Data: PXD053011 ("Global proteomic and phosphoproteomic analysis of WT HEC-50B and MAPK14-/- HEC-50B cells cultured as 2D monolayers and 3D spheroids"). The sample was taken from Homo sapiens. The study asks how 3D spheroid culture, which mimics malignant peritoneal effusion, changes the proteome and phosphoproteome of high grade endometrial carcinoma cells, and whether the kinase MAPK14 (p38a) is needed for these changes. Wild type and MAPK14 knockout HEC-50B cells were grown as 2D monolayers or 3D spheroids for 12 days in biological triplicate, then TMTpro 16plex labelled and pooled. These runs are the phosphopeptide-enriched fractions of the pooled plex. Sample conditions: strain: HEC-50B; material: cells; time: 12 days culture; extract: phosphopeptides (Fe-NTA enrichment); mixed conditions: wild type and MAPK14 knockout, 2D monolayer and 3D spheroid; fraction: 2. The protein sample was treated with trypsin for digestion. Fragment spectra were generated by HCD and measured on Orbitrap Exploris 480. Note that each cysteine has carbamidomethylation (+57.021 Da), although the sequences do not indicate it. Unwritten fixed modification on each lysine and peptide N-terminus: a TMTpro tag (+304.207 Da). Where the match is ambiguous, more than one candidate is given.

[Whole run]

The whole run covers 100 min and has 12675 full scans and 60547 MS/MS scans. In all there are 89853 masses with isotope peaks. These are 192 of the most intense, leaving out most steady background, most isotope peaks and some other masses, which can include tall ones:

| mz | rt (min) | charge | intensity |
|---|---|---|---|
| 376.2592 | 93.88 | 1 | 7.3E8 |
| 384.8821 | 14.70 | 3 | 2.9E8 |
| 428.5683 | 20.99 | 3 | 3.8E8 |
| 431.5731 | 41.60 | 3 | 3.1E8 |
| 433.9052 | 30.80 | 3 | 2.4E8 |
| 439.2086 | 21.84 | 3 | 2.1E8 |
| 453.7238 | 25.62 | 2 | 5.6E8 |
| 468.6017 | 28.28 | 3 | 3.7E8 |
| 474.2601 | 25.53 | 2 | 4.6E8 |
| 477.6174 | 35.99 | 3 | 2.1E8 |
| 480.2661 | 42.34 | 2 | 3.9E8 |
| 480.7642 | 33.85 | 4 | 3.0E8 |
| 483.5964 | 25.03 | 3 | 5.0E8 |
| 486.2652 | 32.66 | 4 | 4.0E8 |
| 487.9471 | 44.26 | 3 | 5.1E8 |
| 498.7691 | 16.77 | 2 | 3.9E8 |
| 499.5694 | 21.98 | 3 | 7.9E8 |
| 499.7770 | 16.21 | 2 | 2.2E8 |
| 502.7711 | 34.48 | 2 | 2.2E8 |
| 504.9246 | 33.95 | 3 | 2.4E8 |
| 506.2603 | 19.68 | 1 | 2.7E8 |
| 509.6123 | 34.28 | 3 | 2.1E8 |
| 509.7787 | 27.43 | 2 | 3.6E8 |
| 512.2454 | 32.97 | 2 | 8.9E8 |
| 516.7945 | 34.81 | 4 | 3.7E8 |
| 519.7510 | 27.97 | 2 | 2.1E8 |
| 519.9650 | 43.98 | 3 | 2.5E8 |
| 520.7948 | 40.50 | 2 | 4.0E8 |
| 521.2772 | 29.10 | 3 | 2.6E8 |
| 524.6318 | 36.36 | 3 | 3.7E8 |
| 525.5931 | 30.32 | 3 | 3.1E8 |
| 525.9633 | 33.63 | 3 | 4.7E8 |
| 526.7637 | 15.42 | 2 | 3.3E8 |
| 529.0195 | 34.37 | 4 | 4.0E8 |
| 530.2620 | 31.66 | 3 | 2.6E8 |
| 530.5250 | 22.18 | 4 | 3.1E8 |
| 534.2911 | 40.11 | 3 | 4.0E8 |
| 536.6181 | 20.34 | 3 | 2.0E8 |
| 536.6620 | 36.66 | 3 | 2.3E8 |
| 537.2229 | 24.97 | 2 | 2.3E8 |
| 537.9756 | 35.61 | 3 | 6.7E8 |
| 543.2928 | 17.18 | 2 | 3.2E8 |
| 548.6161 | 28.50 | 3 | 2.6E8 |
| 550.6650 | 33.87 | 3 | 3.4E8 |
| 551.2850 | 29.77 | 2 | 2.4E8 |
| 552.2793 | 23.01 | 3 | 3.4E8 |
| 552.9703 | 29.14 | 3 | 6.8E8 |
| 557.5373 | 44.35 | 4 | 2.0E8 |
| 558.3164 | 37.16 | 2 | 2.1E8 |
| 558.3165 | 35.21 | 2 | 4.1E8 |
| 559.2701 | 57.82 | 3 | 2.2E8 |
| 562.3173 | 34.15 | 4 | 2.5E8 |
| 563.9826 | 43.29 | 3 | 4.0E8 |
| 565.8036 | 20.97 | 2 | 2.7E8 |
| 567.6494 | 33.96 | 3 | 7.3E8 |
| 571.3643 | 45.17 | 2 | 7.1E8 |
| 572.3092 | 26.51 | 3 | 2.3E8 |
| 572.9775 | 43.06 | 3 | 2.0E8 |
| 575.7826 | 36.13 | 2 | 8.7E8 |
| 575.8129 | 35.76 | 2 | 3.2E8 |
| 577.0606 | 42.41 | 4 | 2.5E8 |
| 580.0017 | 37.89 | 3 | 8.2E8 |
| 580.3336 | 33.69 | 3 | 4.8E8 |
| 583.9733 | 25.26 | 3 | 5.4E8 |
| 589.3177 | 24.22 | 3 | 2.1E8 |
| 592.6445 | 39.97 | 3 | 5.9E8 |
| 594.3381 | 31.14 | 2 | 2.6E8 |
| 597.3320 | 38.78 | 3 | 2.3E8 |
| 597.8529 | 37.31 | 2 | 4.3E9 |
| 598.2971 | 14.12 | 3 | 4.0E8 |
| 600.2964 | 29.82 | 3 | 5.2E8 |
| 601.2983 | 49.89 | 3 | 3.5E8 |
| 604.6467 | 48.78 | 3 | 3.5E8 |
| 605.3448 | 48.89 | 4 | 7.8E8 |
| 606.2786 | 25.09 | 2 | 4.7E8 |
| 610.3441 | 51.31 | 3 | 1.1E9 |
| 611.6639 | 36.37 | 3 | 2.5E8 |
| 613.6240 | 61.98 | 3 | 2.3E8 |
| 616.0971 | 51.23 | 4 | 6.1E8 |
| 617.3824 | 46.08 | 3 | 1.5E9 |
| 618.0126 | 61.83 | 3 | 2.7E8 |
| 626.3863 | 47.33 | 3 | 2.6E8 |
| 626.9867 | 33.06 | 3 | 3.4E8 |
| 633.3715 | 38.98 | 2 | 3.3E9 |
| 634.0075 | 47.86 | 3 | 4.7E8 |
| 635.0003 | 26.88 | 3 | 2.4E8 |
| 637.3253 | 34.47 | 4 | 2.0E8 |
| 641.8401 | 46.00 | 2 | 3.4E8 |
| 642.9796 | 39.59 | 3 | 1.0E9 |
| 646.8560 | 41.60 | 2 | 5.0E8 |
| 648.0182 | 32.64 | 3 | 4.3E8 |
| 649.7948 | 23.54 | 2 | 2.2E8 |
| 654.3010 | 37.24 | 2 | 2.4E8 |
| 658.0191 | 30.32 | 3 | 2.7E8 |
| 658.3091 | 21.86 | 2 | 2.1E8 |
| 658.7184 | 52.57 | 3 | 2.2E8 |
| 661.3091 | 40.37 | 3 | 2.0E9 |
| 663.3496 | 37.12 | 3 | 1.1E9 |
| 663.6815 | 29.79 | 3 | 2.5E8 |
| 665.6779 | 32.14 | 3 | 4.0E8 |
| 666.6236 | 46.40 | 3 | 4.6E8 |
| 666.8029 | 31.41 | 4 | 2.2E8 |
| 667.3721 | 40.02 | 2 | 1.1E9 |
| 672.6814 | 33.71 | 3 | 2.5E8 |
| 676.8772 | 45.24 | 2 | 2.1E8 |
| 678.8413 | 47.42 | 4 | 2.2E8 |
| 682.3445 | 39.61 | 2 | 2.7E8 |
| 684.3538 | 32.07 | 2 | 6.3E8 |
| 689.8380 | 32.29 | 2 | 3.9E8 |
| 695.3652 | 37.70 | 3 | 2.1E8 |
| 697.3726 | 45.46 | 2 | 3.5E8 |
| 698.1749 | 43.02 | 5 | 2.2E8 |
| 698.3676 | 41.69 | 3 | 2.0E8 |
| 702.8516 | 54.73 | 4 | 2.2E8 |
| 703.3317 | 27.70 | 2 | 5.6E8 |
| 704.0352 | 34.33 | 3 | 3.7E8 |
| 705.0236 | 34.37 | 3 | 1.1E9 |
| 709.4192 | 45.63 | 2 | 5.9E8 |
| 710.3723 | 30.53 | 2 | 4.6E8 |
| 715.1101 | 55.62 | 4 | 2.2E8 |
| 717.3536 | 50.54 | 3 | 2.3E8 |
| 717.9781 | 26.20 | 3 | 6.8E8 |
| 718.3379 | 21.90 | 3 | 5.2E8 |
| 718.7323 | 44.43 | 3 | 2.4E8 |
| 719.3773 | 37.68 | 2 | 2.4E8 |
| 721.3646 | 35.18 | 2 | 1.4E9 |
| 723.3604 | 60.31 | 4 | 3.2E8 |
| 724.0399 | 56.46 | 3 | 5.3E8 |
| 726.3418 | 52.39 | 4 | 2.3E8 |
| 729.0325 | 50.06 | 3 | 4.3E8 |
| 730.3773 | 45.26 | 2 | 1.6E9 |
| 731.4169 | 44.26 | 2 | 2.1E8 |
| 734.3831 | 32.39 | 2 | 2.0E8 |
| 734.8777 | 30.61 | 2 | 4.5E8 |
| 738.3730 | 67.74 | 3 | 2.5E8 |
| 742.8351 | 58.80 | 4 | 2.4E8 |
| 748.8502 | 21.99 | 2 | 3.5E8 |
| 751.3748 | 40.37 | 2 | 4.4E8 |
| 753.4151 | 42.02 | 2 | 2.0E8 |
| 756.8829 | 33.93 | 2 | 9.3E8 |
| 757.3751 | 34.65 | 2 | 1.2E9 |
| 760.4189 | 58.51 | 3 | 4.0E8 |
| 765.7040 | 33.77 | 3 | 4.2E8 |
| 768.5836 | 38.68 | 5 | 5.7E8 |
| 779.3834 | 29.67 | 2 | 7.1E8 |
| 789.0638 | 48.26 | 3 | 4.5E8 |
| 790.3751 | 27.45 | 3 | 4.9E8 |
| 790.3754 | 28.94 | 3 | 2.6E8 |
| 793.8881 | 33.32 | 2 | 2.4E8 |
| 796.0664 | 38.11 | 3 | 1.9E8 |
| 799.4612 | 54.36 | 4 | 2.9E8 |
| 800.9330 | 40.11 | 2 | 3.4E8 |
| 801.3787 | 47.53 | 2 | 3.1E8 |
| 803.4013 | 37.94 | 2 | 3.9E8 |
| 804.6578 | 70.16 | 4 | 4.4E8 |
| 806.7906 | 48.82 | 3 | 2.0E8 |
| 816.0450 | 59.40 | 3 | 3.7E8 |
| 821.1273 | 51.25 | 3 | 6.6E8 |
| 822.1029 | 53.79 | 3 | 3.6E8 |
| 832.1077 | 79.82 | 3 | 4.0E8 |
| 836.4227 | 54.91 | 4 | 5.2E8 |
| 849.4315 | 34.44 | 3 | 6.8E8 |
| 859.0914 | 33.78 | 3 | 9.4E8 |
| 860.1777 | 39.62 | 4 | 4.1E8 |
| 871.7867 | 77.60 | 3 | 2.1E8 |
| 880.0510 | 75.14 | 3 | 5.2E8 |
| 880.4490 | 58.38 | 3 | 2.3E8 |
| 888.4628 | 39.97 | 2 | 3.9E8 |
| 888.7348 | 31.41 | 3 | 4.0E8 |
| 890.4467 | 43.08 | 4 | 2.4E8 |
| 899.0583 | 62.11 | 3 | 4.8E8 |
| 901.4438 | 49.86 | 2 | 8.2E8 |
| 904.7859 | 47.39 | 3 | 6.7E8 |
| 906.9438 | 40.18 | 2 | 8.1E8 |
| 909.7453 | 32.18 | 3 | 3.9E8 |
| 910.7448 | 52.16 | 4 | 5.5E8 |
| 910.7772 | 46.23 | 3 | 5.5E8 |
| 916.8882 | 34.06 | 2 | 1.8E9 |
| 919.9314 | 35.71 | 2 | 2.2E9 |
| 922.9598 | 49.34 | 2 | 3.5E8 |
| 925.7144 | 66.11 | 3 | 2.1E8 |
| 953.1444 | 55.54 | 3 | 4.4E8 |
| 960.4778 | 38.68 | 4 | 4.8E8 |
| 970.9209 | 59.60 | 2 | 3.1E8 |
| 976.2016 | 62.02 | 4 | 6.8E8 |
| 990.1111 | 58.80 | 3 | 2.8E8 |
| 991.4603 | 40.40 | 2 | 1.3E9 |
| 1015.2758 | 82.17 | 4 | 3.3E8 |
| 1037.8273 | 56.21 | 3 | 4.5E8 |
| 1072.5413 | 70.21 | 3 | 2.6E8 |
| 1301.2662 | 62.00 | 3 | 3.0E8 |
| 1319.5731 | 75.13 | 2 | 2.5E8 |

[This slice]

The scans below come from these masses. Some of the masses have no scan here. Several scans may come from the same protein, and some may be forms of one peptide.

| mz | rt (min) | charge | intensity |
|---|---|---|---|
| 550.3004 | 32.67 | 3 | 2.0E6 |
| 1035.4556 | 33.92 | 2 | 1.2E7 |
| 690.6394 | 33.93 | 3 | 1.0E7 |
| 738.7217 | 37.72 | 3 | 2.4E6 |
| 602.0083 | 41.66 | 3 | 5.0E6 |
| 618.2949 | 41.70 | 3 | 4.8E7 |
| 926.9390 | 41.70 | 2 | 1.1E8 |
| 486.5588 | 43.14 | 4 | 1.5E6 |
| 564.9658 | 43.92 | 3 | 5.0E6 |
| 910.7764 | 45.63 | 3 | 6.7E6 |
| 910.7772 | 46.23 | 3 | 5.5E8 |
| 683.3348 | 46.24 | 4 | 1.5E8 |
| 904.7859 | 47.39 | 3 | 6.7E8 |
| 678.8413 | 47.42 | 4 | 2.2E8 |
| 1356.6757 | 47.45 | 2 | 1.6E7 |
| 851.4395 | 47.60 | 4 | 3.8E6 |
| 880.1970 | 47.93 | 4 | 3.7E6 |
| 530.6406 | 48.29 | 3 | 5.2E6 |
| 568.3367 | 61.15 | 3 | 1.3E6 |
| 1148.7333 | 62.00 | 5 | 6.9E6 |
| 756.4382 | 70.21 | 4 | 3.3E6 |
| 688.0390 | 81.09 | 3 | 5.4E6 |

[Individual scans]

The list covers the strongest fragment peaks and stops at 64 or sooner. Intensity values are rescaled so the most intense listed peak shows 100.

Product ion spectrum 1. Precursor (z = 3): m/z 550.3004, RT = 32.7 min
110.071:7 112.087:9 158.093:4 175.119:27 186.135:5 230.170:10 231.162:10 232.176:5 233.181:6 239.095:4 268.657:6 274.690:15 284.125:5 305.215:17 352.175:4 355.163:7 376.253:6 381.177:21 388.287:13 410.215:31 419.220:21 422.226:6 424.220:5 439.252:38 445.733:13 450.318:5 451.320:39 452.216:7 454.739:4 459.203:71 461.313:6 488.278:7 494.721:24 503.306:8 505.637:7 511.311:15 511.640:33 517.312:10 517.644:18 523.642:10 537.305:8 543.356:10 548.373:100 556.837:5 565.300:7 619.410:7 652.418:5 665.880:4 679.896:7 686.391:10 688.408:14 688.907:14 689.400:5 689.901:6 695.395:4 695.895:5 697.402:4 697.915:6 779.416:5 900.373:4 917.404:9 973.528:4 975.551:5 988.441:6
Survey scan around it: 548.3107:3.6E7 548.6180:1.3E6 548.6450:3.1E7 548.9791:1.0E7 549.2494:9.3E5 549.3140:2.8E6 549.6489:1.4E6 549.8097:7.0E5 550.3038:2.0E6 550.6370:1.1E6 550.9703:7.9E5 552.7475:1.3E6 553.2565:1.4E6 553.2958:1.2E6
Fragment matches: none
Peptide call: no peptide assigned

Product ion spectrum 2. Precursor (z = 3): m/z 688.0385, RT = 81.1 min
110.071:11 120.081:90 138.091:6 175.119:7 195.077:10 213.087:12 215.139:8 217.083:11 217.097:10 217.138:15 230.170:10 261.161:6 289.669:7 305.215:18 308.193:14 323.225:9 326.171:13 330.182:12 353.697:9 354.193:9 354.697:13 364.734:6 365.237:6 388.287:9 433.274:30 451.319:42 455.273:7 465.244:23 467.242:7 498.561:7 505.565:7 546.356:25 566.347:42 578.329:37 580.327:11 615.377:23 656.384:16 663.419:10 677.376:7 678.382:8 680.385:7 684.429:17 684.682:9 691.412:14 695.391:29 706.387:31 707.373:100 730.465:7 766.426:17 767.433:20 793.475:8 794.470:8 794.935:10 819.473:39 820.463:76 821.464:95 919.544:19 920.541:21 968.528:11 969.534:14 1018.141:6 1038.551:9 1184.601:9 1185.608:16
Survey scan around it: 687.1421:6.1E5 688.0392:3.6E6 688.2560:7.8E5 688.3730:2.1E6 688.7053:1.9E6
Fragment matches: immonium F (120.081); cleaved tag (305.215); y1 (451.319); b1 (465.244); y2 (566.347); b2 (578.329); y3-H2O (677.376); y3 (695.391); b3 (707.373); y4 (766.426); b4 (820.463)
Peptide call: CLELFSELAEDK
P(correct): 99%

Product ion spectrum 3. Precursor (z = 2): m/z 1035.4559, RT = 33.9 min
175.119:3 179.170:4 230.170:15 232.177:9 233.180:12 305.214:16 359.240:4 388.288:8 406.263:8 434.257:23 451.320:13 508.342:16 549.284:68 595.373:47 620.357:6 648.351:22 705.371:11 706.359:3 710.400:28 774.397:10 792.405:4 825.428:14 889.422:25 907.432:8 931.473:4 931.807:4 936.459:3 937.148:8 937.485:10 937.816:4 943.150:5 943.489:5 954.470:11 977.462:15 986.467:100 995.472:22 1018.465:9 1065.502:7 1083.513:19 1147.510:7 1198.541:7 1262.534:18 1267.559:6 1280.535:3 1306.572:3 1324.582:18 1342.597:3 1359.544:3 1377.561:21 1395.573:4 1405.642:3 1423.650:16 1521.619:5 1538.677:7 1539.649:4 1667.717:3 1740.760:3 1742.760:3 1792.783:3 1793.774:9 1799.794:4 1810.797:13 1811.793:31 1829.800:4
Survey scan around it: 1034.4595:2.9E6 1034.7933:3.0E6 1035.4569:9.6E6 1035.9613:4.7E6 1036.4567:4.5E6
Fragment matches: cleaved tag (305.214); a1 (406.263); b1 (434.257); y1 (451.320); y2 (508.342); b2 (549.284); y3 (595.373); a3 (620.357); b3 (648.351); b4 (705.371); y4 (710.400); b5-H3PO4 (774.397); y5 (825.428); b6-H3PO4 (889.422); y6-H2O (936.459); y6 (954.470); prec-H3PO4++ (986.467); b7-H3PO4 (1018.465); y7-H2O (1065.502); y7 (1083.513); b8-H3PO4 (1147.510); y8 (1198.541); b9-H3PO4 (1262.534); y9-H3PO4 (1267.559); y10-H3PO4 (1324.582); b10-H3PO4 (1377.561); y11-H3PO4 (1423.650); y11 (1521.619); y12-H3PO4 (1538.677)
Peptide call: EDVGS[Phospho]DEEDDSGK
P(correct): 99%

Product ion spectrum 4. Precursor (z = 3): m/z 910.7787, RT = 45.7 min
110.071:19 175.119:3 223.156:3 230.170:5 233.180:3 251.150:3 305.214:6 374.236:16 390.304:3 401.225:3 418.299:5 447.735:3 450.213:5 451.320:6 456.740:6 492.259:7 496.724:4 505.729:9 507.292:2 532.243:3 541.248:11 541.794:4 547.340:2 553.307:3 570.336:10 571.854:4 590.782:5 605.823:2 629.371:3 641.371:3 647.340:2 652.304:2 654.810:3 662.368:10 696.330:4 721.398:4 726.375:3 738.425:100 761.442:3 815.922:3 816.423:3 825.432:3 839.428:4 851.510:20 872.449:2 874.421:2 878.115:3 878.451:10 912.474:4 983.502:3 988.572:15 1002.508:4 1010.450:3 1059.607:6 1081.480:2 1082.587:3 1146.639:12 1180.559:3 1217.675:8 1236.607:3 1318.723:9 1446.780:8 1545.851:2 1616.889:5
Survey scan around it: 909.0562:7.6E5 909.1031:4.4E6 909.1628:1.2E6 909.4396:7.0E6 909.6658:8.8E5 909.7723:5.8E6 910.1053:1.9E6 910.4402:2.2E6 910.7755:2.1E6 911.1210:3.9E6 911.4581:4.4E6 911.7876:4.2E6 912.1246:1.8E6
Fragment matches: cleaved tag (305.214); a1 (390.304); b1 (418.299); y1 (451.320); b2 (547.340); y5++ (571.854); y6++ (629.371); b3 (662.368); b4 (761.442); y9++ (815.922); y9++ 13C (816.423); prec-H3PO4+++ (878.115); b7-H3PO4 (1002.508)
Peptide call: IEDVGS[Phospho]DEEDDSGKDK
P(correct): 90%

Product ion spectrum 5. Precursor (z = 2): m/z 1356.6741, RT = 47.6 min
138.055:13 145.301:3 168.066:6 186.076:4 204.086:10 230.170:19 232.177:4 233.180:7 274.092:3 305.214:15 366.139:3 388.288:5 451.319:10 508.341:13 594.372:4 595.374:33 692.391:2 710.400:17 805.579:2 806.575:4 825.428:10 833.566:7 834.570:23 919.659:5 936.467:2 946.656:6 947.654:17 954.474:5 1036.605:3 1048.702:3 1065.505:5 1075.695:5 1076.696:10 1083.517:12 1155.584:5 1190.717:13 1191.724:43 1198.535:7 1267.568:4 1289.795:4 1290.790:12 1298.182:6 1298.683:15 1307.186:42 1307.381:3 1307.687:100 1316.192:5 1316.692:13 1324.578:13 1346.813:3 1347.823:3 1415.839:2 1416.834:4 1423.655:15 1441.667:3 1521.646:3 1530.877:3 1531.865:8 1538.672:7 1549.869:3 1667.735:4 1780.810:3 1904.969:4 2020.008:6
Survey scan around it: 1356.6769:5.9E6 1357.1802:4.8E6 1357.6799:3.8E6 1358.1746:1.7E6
Relative to scan 3, this peptide measures about 642.44 Da heavier. Recurring here: that scan's y1, y2, y3, y4, y5, y6, y7 and y8. Shifted by that mass: scan 3's b1 to 1076.696 (b4 here), b2 to 1191.724 (b5 here), b3 to 1290.790 (b6 here), b4 to 1347.823 (b7 here).
Fragment matches: cleaved tag (305.214); y1 (451.319); y2 (508.341); y3 (595.374); y4-H2O (692.391); y4 (710.400); a2 (806.575); y5 (825.428); b2 (834.570); a3 (919.659); y6-H2O (936.467); b3 (947.654); y6 (954.474); a4 (1048.702); y7-H2O (1065.505); b4 (1076.696); y7 (1083.517); b5 (1191.724); y8 (1198.535); y9-H3PO4 (1267.568); b6 (1290.790); prec-H3PO4++ (1307.687); y10-H3PO4 (1324.578); b7 (1347.823); b8-H3PO4 (1416.834); y11-H3PO4 (1423.655); b9-H3PO4 (1531.865); y12-H3PO4 (1538.672); y13-H3PO4 (1667.735); y14-H3PO4 (1780.810); b12-H3PO4 (1904.969); b13-H3PO4 (2020.008)
Peptide call: PKIEDVGS[Phospho]DEEDDSGK
P(correct): 99%

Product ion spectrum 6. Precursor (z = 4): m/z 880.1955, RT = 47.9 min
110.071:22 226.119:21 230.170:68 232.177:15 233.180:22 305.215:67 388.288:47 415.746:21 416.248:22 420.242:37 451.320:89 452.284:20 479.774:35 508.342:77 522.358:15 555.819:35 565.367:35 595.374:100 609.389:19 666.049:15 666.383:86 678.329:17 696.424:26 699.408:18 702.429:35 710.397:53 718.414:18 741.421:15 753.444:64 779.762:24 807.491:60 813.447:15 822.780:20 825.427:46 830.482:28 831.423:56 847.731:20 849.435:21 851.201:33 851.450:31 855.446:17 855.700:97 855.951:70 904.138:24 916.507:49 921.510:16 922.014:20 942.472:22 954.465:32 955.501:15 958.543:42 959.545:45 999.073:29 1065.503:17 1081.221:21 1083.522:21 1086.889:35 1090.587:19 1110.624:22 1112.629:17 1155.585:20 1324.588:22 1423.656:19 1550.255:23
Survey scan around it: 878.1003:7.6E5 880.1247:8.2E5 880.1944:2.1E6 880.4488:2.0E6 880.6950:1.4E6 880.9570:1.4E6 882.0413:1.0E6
Compared with scan 5, the neutral mass is about 805.42 Da heavier. The peaks in common include scan 5's y1, y2, y3, y4, y5, y6 and y7.
Fragment matches: cleaved tag (305.215); b1 (420.242); y1 (451.320); y2 (508.342); b4++ (555.819); y3 (595.374); b9+++ (666.383); b3 (678.329); b10+++ (699.408); y4 (710.397); b11+++ (718.414); y5 (825.427); prec-H3PO4++++ (855.700); prec-H3PO4++++ 13C (855.951); y6 (954.465); b9++ (999.073); y7-H2O (1065.503); y7 (1083.522); b4 (1110.624); y16-H3PO4++ (1155.585); y10-H3PO4 (1324.588); y11-H3PO4 (1423.656)
Peptide call: DEEKPKIEDVGS[Phospho]DEEDDSGK
P(correct): 99%

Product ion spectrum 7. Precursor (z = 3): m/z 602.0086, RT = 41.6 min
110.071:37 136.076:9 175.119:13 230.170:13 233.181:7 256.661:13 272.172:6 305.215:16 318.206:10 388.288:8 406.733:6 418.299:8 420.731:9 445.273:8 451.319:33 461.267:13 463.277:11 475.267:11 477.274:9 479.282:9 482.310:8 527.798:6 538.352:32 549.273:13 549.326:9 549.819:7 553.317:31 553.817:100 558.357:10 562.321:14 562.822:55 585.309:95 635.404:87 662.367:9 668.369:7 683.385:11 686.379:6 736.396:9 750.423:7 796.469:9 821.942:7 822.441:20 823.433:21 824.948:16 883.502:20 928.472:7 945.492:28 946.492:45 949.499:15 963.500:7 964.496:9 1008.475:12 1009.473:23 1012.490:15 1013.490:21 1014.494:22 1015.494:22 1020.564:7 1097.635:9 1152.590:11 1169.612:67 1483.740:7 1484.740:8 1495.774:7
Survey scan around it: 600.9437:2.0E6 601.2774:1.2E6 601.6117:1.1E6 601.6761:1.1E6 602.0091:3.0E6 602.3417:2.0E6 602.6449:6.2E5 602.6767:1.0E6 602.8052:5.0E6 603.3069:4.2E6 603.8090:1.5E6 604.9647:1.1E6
Fragment matches: immonium Y (136.076); cleaved tag (305.215); y3++ (318.206); b4++ (420.731); y1 (451.319); b5++ (477.274); b6++ (527.798); y2 (538.352); b7++ (585.309); y3 (635.404); b3-NH3 (736.396); b4-H2O (822.441); b4-NH3 (823.433); b7-NH3 (1152.590); b7 (1169.612)
Peptide call: RYESLTDPSK
P(correct): 99%

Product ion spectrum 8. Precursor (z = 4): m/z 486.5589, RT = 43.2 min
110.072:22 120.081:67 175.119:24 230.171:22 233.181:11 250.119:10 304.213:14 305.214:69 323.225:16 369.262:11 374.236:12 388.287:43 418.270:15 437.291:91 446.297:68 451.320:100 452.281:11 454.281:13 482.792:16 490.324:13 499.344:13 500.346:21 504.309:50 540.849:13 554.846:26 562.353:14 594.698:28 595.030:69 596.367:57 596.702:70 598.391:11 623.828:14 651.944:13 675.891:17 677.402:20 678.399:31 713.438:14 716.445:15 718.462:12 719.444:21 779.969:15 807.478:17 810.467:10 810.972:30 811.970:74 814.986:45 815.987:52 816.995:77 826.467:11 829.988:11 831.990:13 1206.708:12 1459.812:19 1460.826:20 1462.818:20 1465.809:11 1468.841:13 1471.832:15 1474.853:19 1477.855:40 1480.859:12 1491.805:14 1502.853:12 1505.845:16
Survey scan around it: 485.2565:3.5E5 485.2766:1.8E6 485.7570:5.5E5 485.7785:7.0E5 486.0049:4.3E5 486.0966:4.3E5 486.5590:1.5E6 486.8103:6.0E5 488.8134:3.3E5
Fragment matches: y2++ (304.213); cleaved tag (305.214); b1++ (369.262); y4++ (418.270); y1 (451.320); y5++ (482.792); b3++ (490.324); b4++ (554.846); y3-H2O (718.462); y3-NH3 (719.444); y7 (1206.708)
Peptide call: KLEEVERK
P(correct): 90%

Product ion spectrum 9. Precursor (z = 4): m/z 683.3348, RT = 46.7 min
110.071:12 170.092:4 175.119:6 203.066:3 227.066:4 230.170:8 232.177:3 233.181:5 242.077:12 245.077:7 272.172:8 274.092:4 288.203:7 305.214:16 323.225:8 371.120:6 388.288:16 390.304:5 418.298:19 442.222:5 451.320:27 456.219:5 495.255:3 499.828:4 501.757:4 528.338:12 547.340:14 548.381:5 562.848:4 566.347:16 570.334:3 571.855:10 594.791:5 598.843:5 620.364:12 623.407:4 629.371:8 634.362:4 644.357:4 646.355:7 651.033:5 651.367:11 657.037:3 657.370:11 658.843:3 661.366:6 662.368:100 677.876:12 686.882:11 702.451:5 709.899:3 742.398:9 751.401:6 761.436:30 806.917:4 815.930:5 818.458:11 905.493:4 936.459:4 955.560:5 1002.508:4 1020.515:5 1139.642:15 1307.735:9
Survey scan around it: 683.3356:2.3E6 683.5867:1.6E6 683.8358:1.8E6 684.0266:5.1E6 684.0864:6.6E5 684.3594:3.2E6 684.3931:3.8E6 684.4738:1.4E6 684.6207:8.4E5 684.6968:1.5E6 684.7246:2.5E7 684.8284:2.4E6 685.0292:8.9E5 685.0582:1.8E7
The same neutral mass as scan 4, at another charge. A modification may sit on another residue here, which would move the fragments between the two sites. The peaks in common include that scan's b1, b2, b3, b4 and y1.
Fragment matches: int(SD) (203.066); int(ED-H2O) (227.066); int(ED) (245.077); cleaved tag (305.214); a1 (390.304); b1 (418.298); y1 (451.320); y3++ (499.828); y4++ (528.338); b2 (547.340); y5-H3PO4++ (562.848); y2 (566.347); y6-H3PO4++ (620.364); b3-H2O (644.357); prec-H3PO4++++ (658.843); b3 (662.368); y7-H3PO4++ (677.876); y8-H3PO4++ (742.398); b4 (761.436); y9-H3PO4++ (806.917); b5 (818.458); b6 (905.493); y12-H3PO4++ (936.459); b7-H2O (1002.508); b7 (1020.515)
Peptide call: IEDVGSDEEDDS[Phospho]GKDK
P(correct): 95%

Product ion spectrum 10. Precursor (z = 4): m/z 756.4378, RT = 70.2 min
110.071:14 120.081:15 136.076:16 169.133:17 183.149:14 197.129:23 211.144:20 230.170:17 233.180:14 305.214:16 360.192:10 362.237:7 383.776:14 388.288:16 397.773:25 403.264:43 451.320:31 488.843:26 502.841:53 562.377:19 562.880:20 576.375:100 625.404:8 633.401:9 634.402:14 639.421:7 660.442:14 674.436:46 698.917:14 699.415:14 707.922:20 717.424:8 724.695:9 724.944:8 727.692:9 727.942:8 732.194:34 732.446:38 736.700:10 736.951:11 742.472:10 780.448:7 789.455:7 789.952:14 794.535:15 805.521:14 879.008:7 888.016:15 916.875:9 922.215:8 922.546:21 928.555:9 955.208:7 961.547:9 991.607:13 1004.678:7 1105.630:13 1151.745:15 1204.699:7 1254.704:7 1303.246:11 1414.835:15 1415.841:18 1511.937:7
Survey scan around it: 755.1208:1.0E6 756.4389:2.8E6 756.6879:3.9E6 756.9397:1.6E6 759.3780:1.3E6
Fragment matches: immonium F (120.081); immonium Y (136.076); int(PV-CO) (169.133); int(PI-CO) (183.149); int(PV) (197.129); int(PI) (211.144); cleaved tag (305.214); int(PVY) (360.192); b1 (362.237); b2++ (397.773); y4++ (403.264); y1 (451.320); b4++ (502.841); b5++ (576.375); b7++ (674.436); y11-H3PO4++ (707.922); y12-H3PO4++ (789.455); b2 (794.535); y4 (805.521); b4 (1004.678); y8-H3PO4 (1105.630); b5 (1151.745); y9-H3PO4 (1204.699); y11-H3PO4 (1414.835); y11-H3PO4 13C (1415.841)
Peptide call: GKPIFPVYPLVGSSS[Phospho]PTRK
P(correct): 70%
Alternative assignments: GKPIFPVYPLVGS[Phospho]SSPTRK (confidence 15%); GKPIFPVYPLVGSS[Phospho]SPTRK (confidence 10%)
Positional isomers that this scan does not fully resolve.

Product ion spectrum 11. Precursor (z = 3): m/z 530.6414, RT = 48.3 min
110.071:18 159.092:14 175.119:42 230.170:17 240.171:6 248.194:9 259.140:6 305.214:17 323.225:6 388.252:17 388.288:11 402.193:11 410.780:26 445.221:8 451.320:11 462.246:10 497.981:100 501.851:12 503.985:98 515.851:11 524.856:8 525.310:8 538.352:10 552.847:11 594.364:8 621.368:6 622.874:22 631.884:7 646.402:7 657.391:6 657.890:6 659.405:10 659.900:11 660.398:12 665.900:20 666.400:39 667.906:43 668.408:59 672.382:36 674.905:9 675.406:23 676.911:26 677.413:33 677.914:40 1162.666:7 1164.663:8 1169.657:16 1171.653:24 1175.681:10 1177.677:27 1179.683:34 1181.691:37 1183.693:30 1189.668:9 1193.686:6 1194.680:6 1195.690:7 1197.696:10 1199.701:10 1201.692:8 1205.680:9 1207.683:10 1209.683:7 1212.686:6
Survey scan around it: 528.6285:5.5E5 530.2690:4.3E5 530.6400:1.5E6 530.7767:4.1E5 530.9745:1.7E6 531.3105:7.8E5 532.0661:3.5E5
Fragment matches: immonium W (159.092); y1 (175.119); y2-NH3 (259.140); cleaved tag (305.214); b2-H3PO4++ (410.780); y3-NH3 (445.221); y3 (462.246); prec-H3PO4+++ (497.981); b4-H3PO4++ (515.851); y6++ (552.847); y5 (672.382)
Peptide call: T[Phospho]KPIWTR
P(correct): 99%

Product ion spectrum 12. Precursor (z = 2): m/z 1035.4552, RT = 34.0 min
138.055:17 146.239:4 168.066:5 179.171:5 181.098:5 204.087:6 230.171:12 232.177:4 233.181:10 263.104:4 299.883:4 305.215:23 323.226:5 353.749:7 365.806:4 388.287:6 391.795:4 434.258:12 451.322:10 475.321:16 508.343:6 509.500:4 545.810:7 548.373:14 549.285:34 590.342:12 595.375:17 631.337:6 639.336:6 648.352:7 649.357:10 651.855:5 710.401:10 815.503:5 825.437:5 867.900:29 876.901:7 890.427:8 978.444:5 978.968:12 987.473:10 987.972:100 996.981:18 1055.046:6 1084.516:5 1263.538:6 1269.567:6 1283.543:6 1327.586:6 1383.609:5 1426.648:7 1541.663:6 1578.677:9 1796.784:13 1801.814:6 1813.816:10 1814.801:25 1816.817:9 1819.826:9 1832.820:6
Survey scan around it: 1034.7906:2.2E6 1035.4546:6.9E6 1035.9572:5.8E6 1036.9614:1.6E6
The same precursor as scan 3 and at about the same time. The peaks in common include that scan's b1, b2, b3, y1, y2, y3, y4 and y5.
Fragment matches: cleaved tag (305.215); b1 (434.258); y1 (451.322); y2 (508.343); b2 (549.285); y3 (595.375); b3 (648.352); y4 (710.401); y5 (825.437)
Peptide call: EDVGS[Phospho]DEEDDSGK
P(correct): 99%

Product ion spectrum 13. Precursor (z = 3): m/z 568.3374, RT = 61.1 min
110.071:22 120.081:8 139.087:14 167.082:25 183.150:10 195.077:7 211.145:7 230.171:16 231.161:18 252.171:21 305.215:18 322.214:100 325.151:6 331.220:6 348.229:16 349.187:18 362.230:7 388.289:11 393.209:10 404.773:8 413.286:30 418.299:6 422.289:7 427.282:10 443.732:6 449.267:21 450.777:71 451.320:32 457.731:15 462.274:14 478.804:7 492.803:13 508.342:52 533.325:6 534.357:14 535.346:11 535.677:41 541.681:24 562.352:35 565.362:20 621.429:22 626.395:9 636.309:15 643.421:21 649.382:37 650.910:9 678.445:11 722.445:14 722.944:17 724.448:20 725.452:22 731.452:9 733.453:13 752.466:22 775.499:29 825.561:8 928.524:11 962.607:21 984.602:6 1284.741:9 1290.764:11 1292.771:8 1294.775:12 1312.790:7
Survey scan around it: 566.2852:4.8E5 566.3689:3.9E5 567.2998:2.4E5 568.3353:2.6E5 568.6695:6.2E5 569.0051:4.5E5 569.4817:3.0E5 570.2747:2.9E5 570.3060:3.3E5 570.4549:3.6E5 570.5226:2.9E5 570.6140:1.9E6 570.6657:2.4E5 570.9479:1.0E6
Fragment matches: b1++ (231.161); cleaved tag (305.215); b3-H3PO4++ (322.214); b5-H3PO4++ (427.282); y1 (451.320); b6-H3PO4++ (492.803); y2 (508.342); prec-H3PO4+++ (535.677); y3 (621.429); b3-H3PO4 (643.421); y4 (752.466); y6 (962.607); b6-H3PO4 (984.602)
Peptide call: RLS[Phospho]PIMLGK
P(correct): 99%

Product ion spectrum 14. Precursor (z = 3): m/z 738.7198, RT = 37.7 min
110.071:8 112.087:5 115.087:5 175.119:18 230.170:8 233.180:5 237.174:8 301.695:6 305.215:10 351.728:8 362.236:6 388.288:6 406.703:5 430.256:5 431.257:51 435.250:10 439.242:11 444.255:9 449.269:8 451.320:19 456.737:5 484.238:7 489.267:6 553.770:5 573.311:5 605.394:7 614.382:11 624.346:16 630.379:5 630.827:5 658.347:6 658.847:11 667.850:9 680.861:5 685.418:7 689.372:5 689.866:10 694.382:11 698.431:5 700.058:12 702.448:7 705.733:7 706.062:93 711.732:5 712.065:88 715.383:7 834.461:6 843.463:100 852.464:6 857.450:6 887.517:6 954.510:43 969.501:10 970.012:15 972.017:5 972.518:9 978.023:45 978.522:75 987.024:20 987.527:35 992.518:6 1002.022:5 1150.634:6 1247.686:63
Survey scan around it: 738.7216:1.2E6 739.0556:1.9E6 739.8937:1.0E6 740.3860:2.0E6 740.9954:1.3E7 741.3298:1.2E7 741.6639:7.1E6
Fragment matches: immonium R-NH3 (112.087); y1 (175.119); cleaved tag (305.215); b1 (362.236); b2-H3PO4 (431.257); b6-H3PO4++ (435.250); int(PGQR) (439.242); b6++ (484.238); y6 (573.311); y14++ (624.346); b9++ (630.827); prec-H3PO4+++ (706.062); y8 (715.383); y18++ (843.463); y11 (954.510); y13 (1150.634); y14 (1247.686)
Peptide call: GS[Phospho]PGQRPPVPAAAAAGAQAR
P(correct): 90%

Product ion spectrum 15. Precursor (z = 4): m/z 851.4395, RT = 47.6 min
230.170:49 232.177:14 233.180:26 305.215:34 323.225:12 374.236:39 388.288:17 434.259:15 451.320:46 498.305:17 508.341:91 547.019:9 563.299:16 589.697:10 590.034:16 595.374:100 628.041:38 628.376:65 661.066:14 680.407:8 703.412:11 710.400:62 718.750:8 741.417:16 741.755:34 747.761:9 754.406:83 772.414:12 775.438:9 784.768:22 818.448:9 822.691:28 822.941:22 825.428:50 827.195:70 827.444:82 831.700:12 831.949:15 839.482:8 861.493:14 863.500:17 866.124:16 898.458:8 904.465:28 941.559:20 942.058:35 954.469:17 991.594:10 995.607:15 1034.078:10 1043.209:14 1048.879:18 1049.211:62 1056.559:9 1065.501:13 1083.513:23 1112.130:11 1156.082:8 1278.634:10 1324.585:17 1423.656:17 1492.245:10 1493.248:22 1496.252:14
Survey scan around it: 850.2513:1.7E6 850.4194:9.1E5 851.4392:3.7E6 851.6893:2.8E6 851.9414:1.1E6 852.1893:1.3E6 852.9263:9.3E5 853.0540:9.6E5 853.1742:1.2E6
Compared with scan 6, the neutral mass is about 115.02 Da lighter. Shared peaks include scan 6's y1, y2, y3, y4, y5, y6 and y7. Shifted by that mass, divided by the ion's charge: scan 6's b3 to 563.299 (b2 here), b4 to 995.607 (b3 here), b4++ to 498.305 (b3++ here), b9++ to 941.559 (b8++ here), b9+++ to 628.041 (b8+++ here).
Fragment matches: cleaved tag (305.215); b1 (434.259); y1 (451.320); b3++ (498.305); y2 (508.341); b2 (563.299); b7+++ (589.697); b7+++ 13C (590.034); y3 (595.374); b8+++ (628.041); b8+++ 13C (628.376); b9+++ (661.066); y4 (710.400); y5 (825.428); b15+++ (898.458); b8++ (941.559); b8++ 13C (942.058); y6 (954.469); b3 (995.607); y7-H2O (1065.501); y7 (1083.513); y10-H3PO4 (1324.585); y11-H3PO4 (1423.656)
Peptide call: EEKPKIEDVGS[Phospho]DEEDDSGK
P(correct): 99%

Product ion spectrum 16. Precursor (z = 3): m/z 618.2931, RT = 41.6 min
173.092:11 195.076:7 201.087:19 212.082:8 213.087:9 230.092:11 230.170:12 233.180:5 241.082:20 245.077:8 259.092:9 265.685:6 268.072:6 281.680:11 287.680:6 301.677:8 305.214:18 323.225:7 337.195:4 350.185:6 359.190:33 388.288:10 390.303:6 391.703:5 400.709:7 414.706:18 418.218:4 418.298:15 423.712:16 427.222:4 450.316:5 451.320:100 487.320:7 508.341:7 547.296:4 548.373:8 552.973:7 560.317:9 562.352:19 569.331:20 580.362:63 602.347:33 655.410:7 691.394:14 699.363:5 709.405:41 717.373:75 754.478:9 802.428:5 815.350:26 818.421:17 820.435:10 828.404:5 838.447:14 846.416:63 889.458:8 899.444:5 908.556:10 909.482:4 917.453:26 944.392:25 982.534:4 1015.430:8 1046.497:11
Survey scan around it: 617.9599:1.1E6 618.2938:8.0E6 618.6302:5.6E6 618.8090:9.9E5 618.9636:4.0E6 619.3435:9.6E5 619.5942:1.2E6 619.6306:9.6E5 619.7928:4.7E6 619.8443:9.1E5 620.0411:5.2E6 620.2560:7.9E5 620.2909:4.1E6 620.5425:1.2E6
Fragment matches: int(EA-CO) (173.092); int(EA) (201.087); int(EE-H2O) (241.082); int(DE) (245.077); int(EE) (259.092); y2-H2O++ (281.680); cleaved tag (305.214); a1 (390.303); b1 (418.298); y1 (451.320); b2-H3PO4 (487.320); y2-H2O (562.352); y2 (580.362); b3-H3PO4 (602.347); y3-H2O (691.394); y3 (709.405); b4-H3PO4 (717.373); b4 (815.350); y4-H2O (820.435); y4 (838.447); b5-H3PO4 (846.416); y5 (909.482); b6-H3PO4 (917.453); b5 (944.392); b6 (1015.430); b7-H3PO4 (1046.497)
Peptide call: IS[Phospho]DDEAEEEK
P(correct): 99%

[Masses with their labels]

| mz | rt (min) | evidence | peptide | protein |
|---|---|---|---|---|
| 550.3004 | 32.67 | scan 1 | unlabelled | - |
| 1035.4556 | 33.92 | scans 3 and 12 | EDVGS[Phospho]DEEDDSGK | HSP90AB1 (or a close relative) |
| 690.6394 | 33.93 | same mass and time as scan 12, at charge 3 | EDVGS[Phospho]DEEDDSGK | HSP90AB1 (or a close relative) |
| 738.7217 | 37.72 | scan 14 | GS[Phospho]PGQRPPVPAAAAAGAQAR | SOWAHB |
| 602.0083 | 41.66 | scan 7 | RYESLTDPSK | HSP90AB1 (or a close relative) |
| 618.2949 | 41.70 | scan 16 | IS[Phospho]DDEAEEEK | HSP90AB1 (or a close relative) |
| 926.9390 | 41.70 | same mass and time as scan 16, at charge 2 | IS[Phospho]DDEAEEEK | HSP90AB1 (or a close relative) |
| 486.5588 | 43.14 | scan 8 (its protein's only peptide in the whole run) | KLEEVERK | EIF3A (rests on one peptide) |
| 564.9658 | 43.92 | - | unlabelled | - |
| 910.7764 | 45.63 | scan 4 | IEDVGS[Phospho]DEEDDSGKDK | HSP90AB1 (or a close relative) |
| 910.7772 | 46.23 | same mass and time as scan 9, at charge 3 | IEDVGSDEEDDS[Phospho]GKDK | HSP90AB1 (or a close relative) |
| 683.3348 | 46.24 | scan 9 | IEDVGSDEEDDS[Phospho]GKDK | HSP90AB1 (or a close relative) |
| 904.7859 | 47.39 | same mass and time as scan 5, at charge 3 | PKIEDVGS[Phospho]DEEDDSGK | HSP90AB1 (or a close relative) |
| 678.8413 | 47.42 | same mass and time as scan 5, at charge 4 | PKIEDVGS[Phospho]DEEDDSGK | HSP90AB1 (or a close relative) |
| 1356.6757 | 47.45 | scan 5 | PKIEDVGS[Phospho]DEEDDSGK | HSP90AB1 (or a close relative) |
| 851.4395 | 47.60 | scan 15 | EEKPKIEDVGS[Phospho]DEEDDSGK | HSP90AB1 (or a close relative) |
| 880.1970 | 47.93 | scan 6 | DEEKPKIEDVGS[Phospho]DEEDDSGK | HSP90AB1 (or a close relative) |
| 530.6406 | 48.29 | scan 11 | T[Phospho]KPIWTR | HSP90AB1 (or a close relative) |
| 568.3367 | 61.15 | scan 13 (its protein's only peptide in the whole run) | RLS[Phospho]PIMLGK | DESI1 (rests on one peptide) |
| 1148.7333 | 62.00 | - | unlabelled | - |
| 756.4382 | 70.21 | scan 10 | GKPIFPVYPLVGSSS[Phospho]PTRK (site uncertain) | SOWAHB |
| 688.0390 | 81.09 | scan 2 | CLELFSELAEDK | HSP90AB1 |

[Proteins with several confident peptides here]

- Scans 2, 3, 4, 5, 6, 7, 9, 11, 12, 15 and 16: 9 peptides of Heat shock protein HSP 90-beta (HSP90AB1, P08238). These scans cover residues 55-64, 225-234, 244-265, 285-291 and 412-423 of its 724 residues. 8 of the peptides could also come from a close relative.
- Scans 10 and 14: 2 peptides of Ankyrin repeat domain-containing protein SOWAHB (SOWAHB, A6NEL2). These scans cover residues 165-184 and 728-746 of its 793 residues.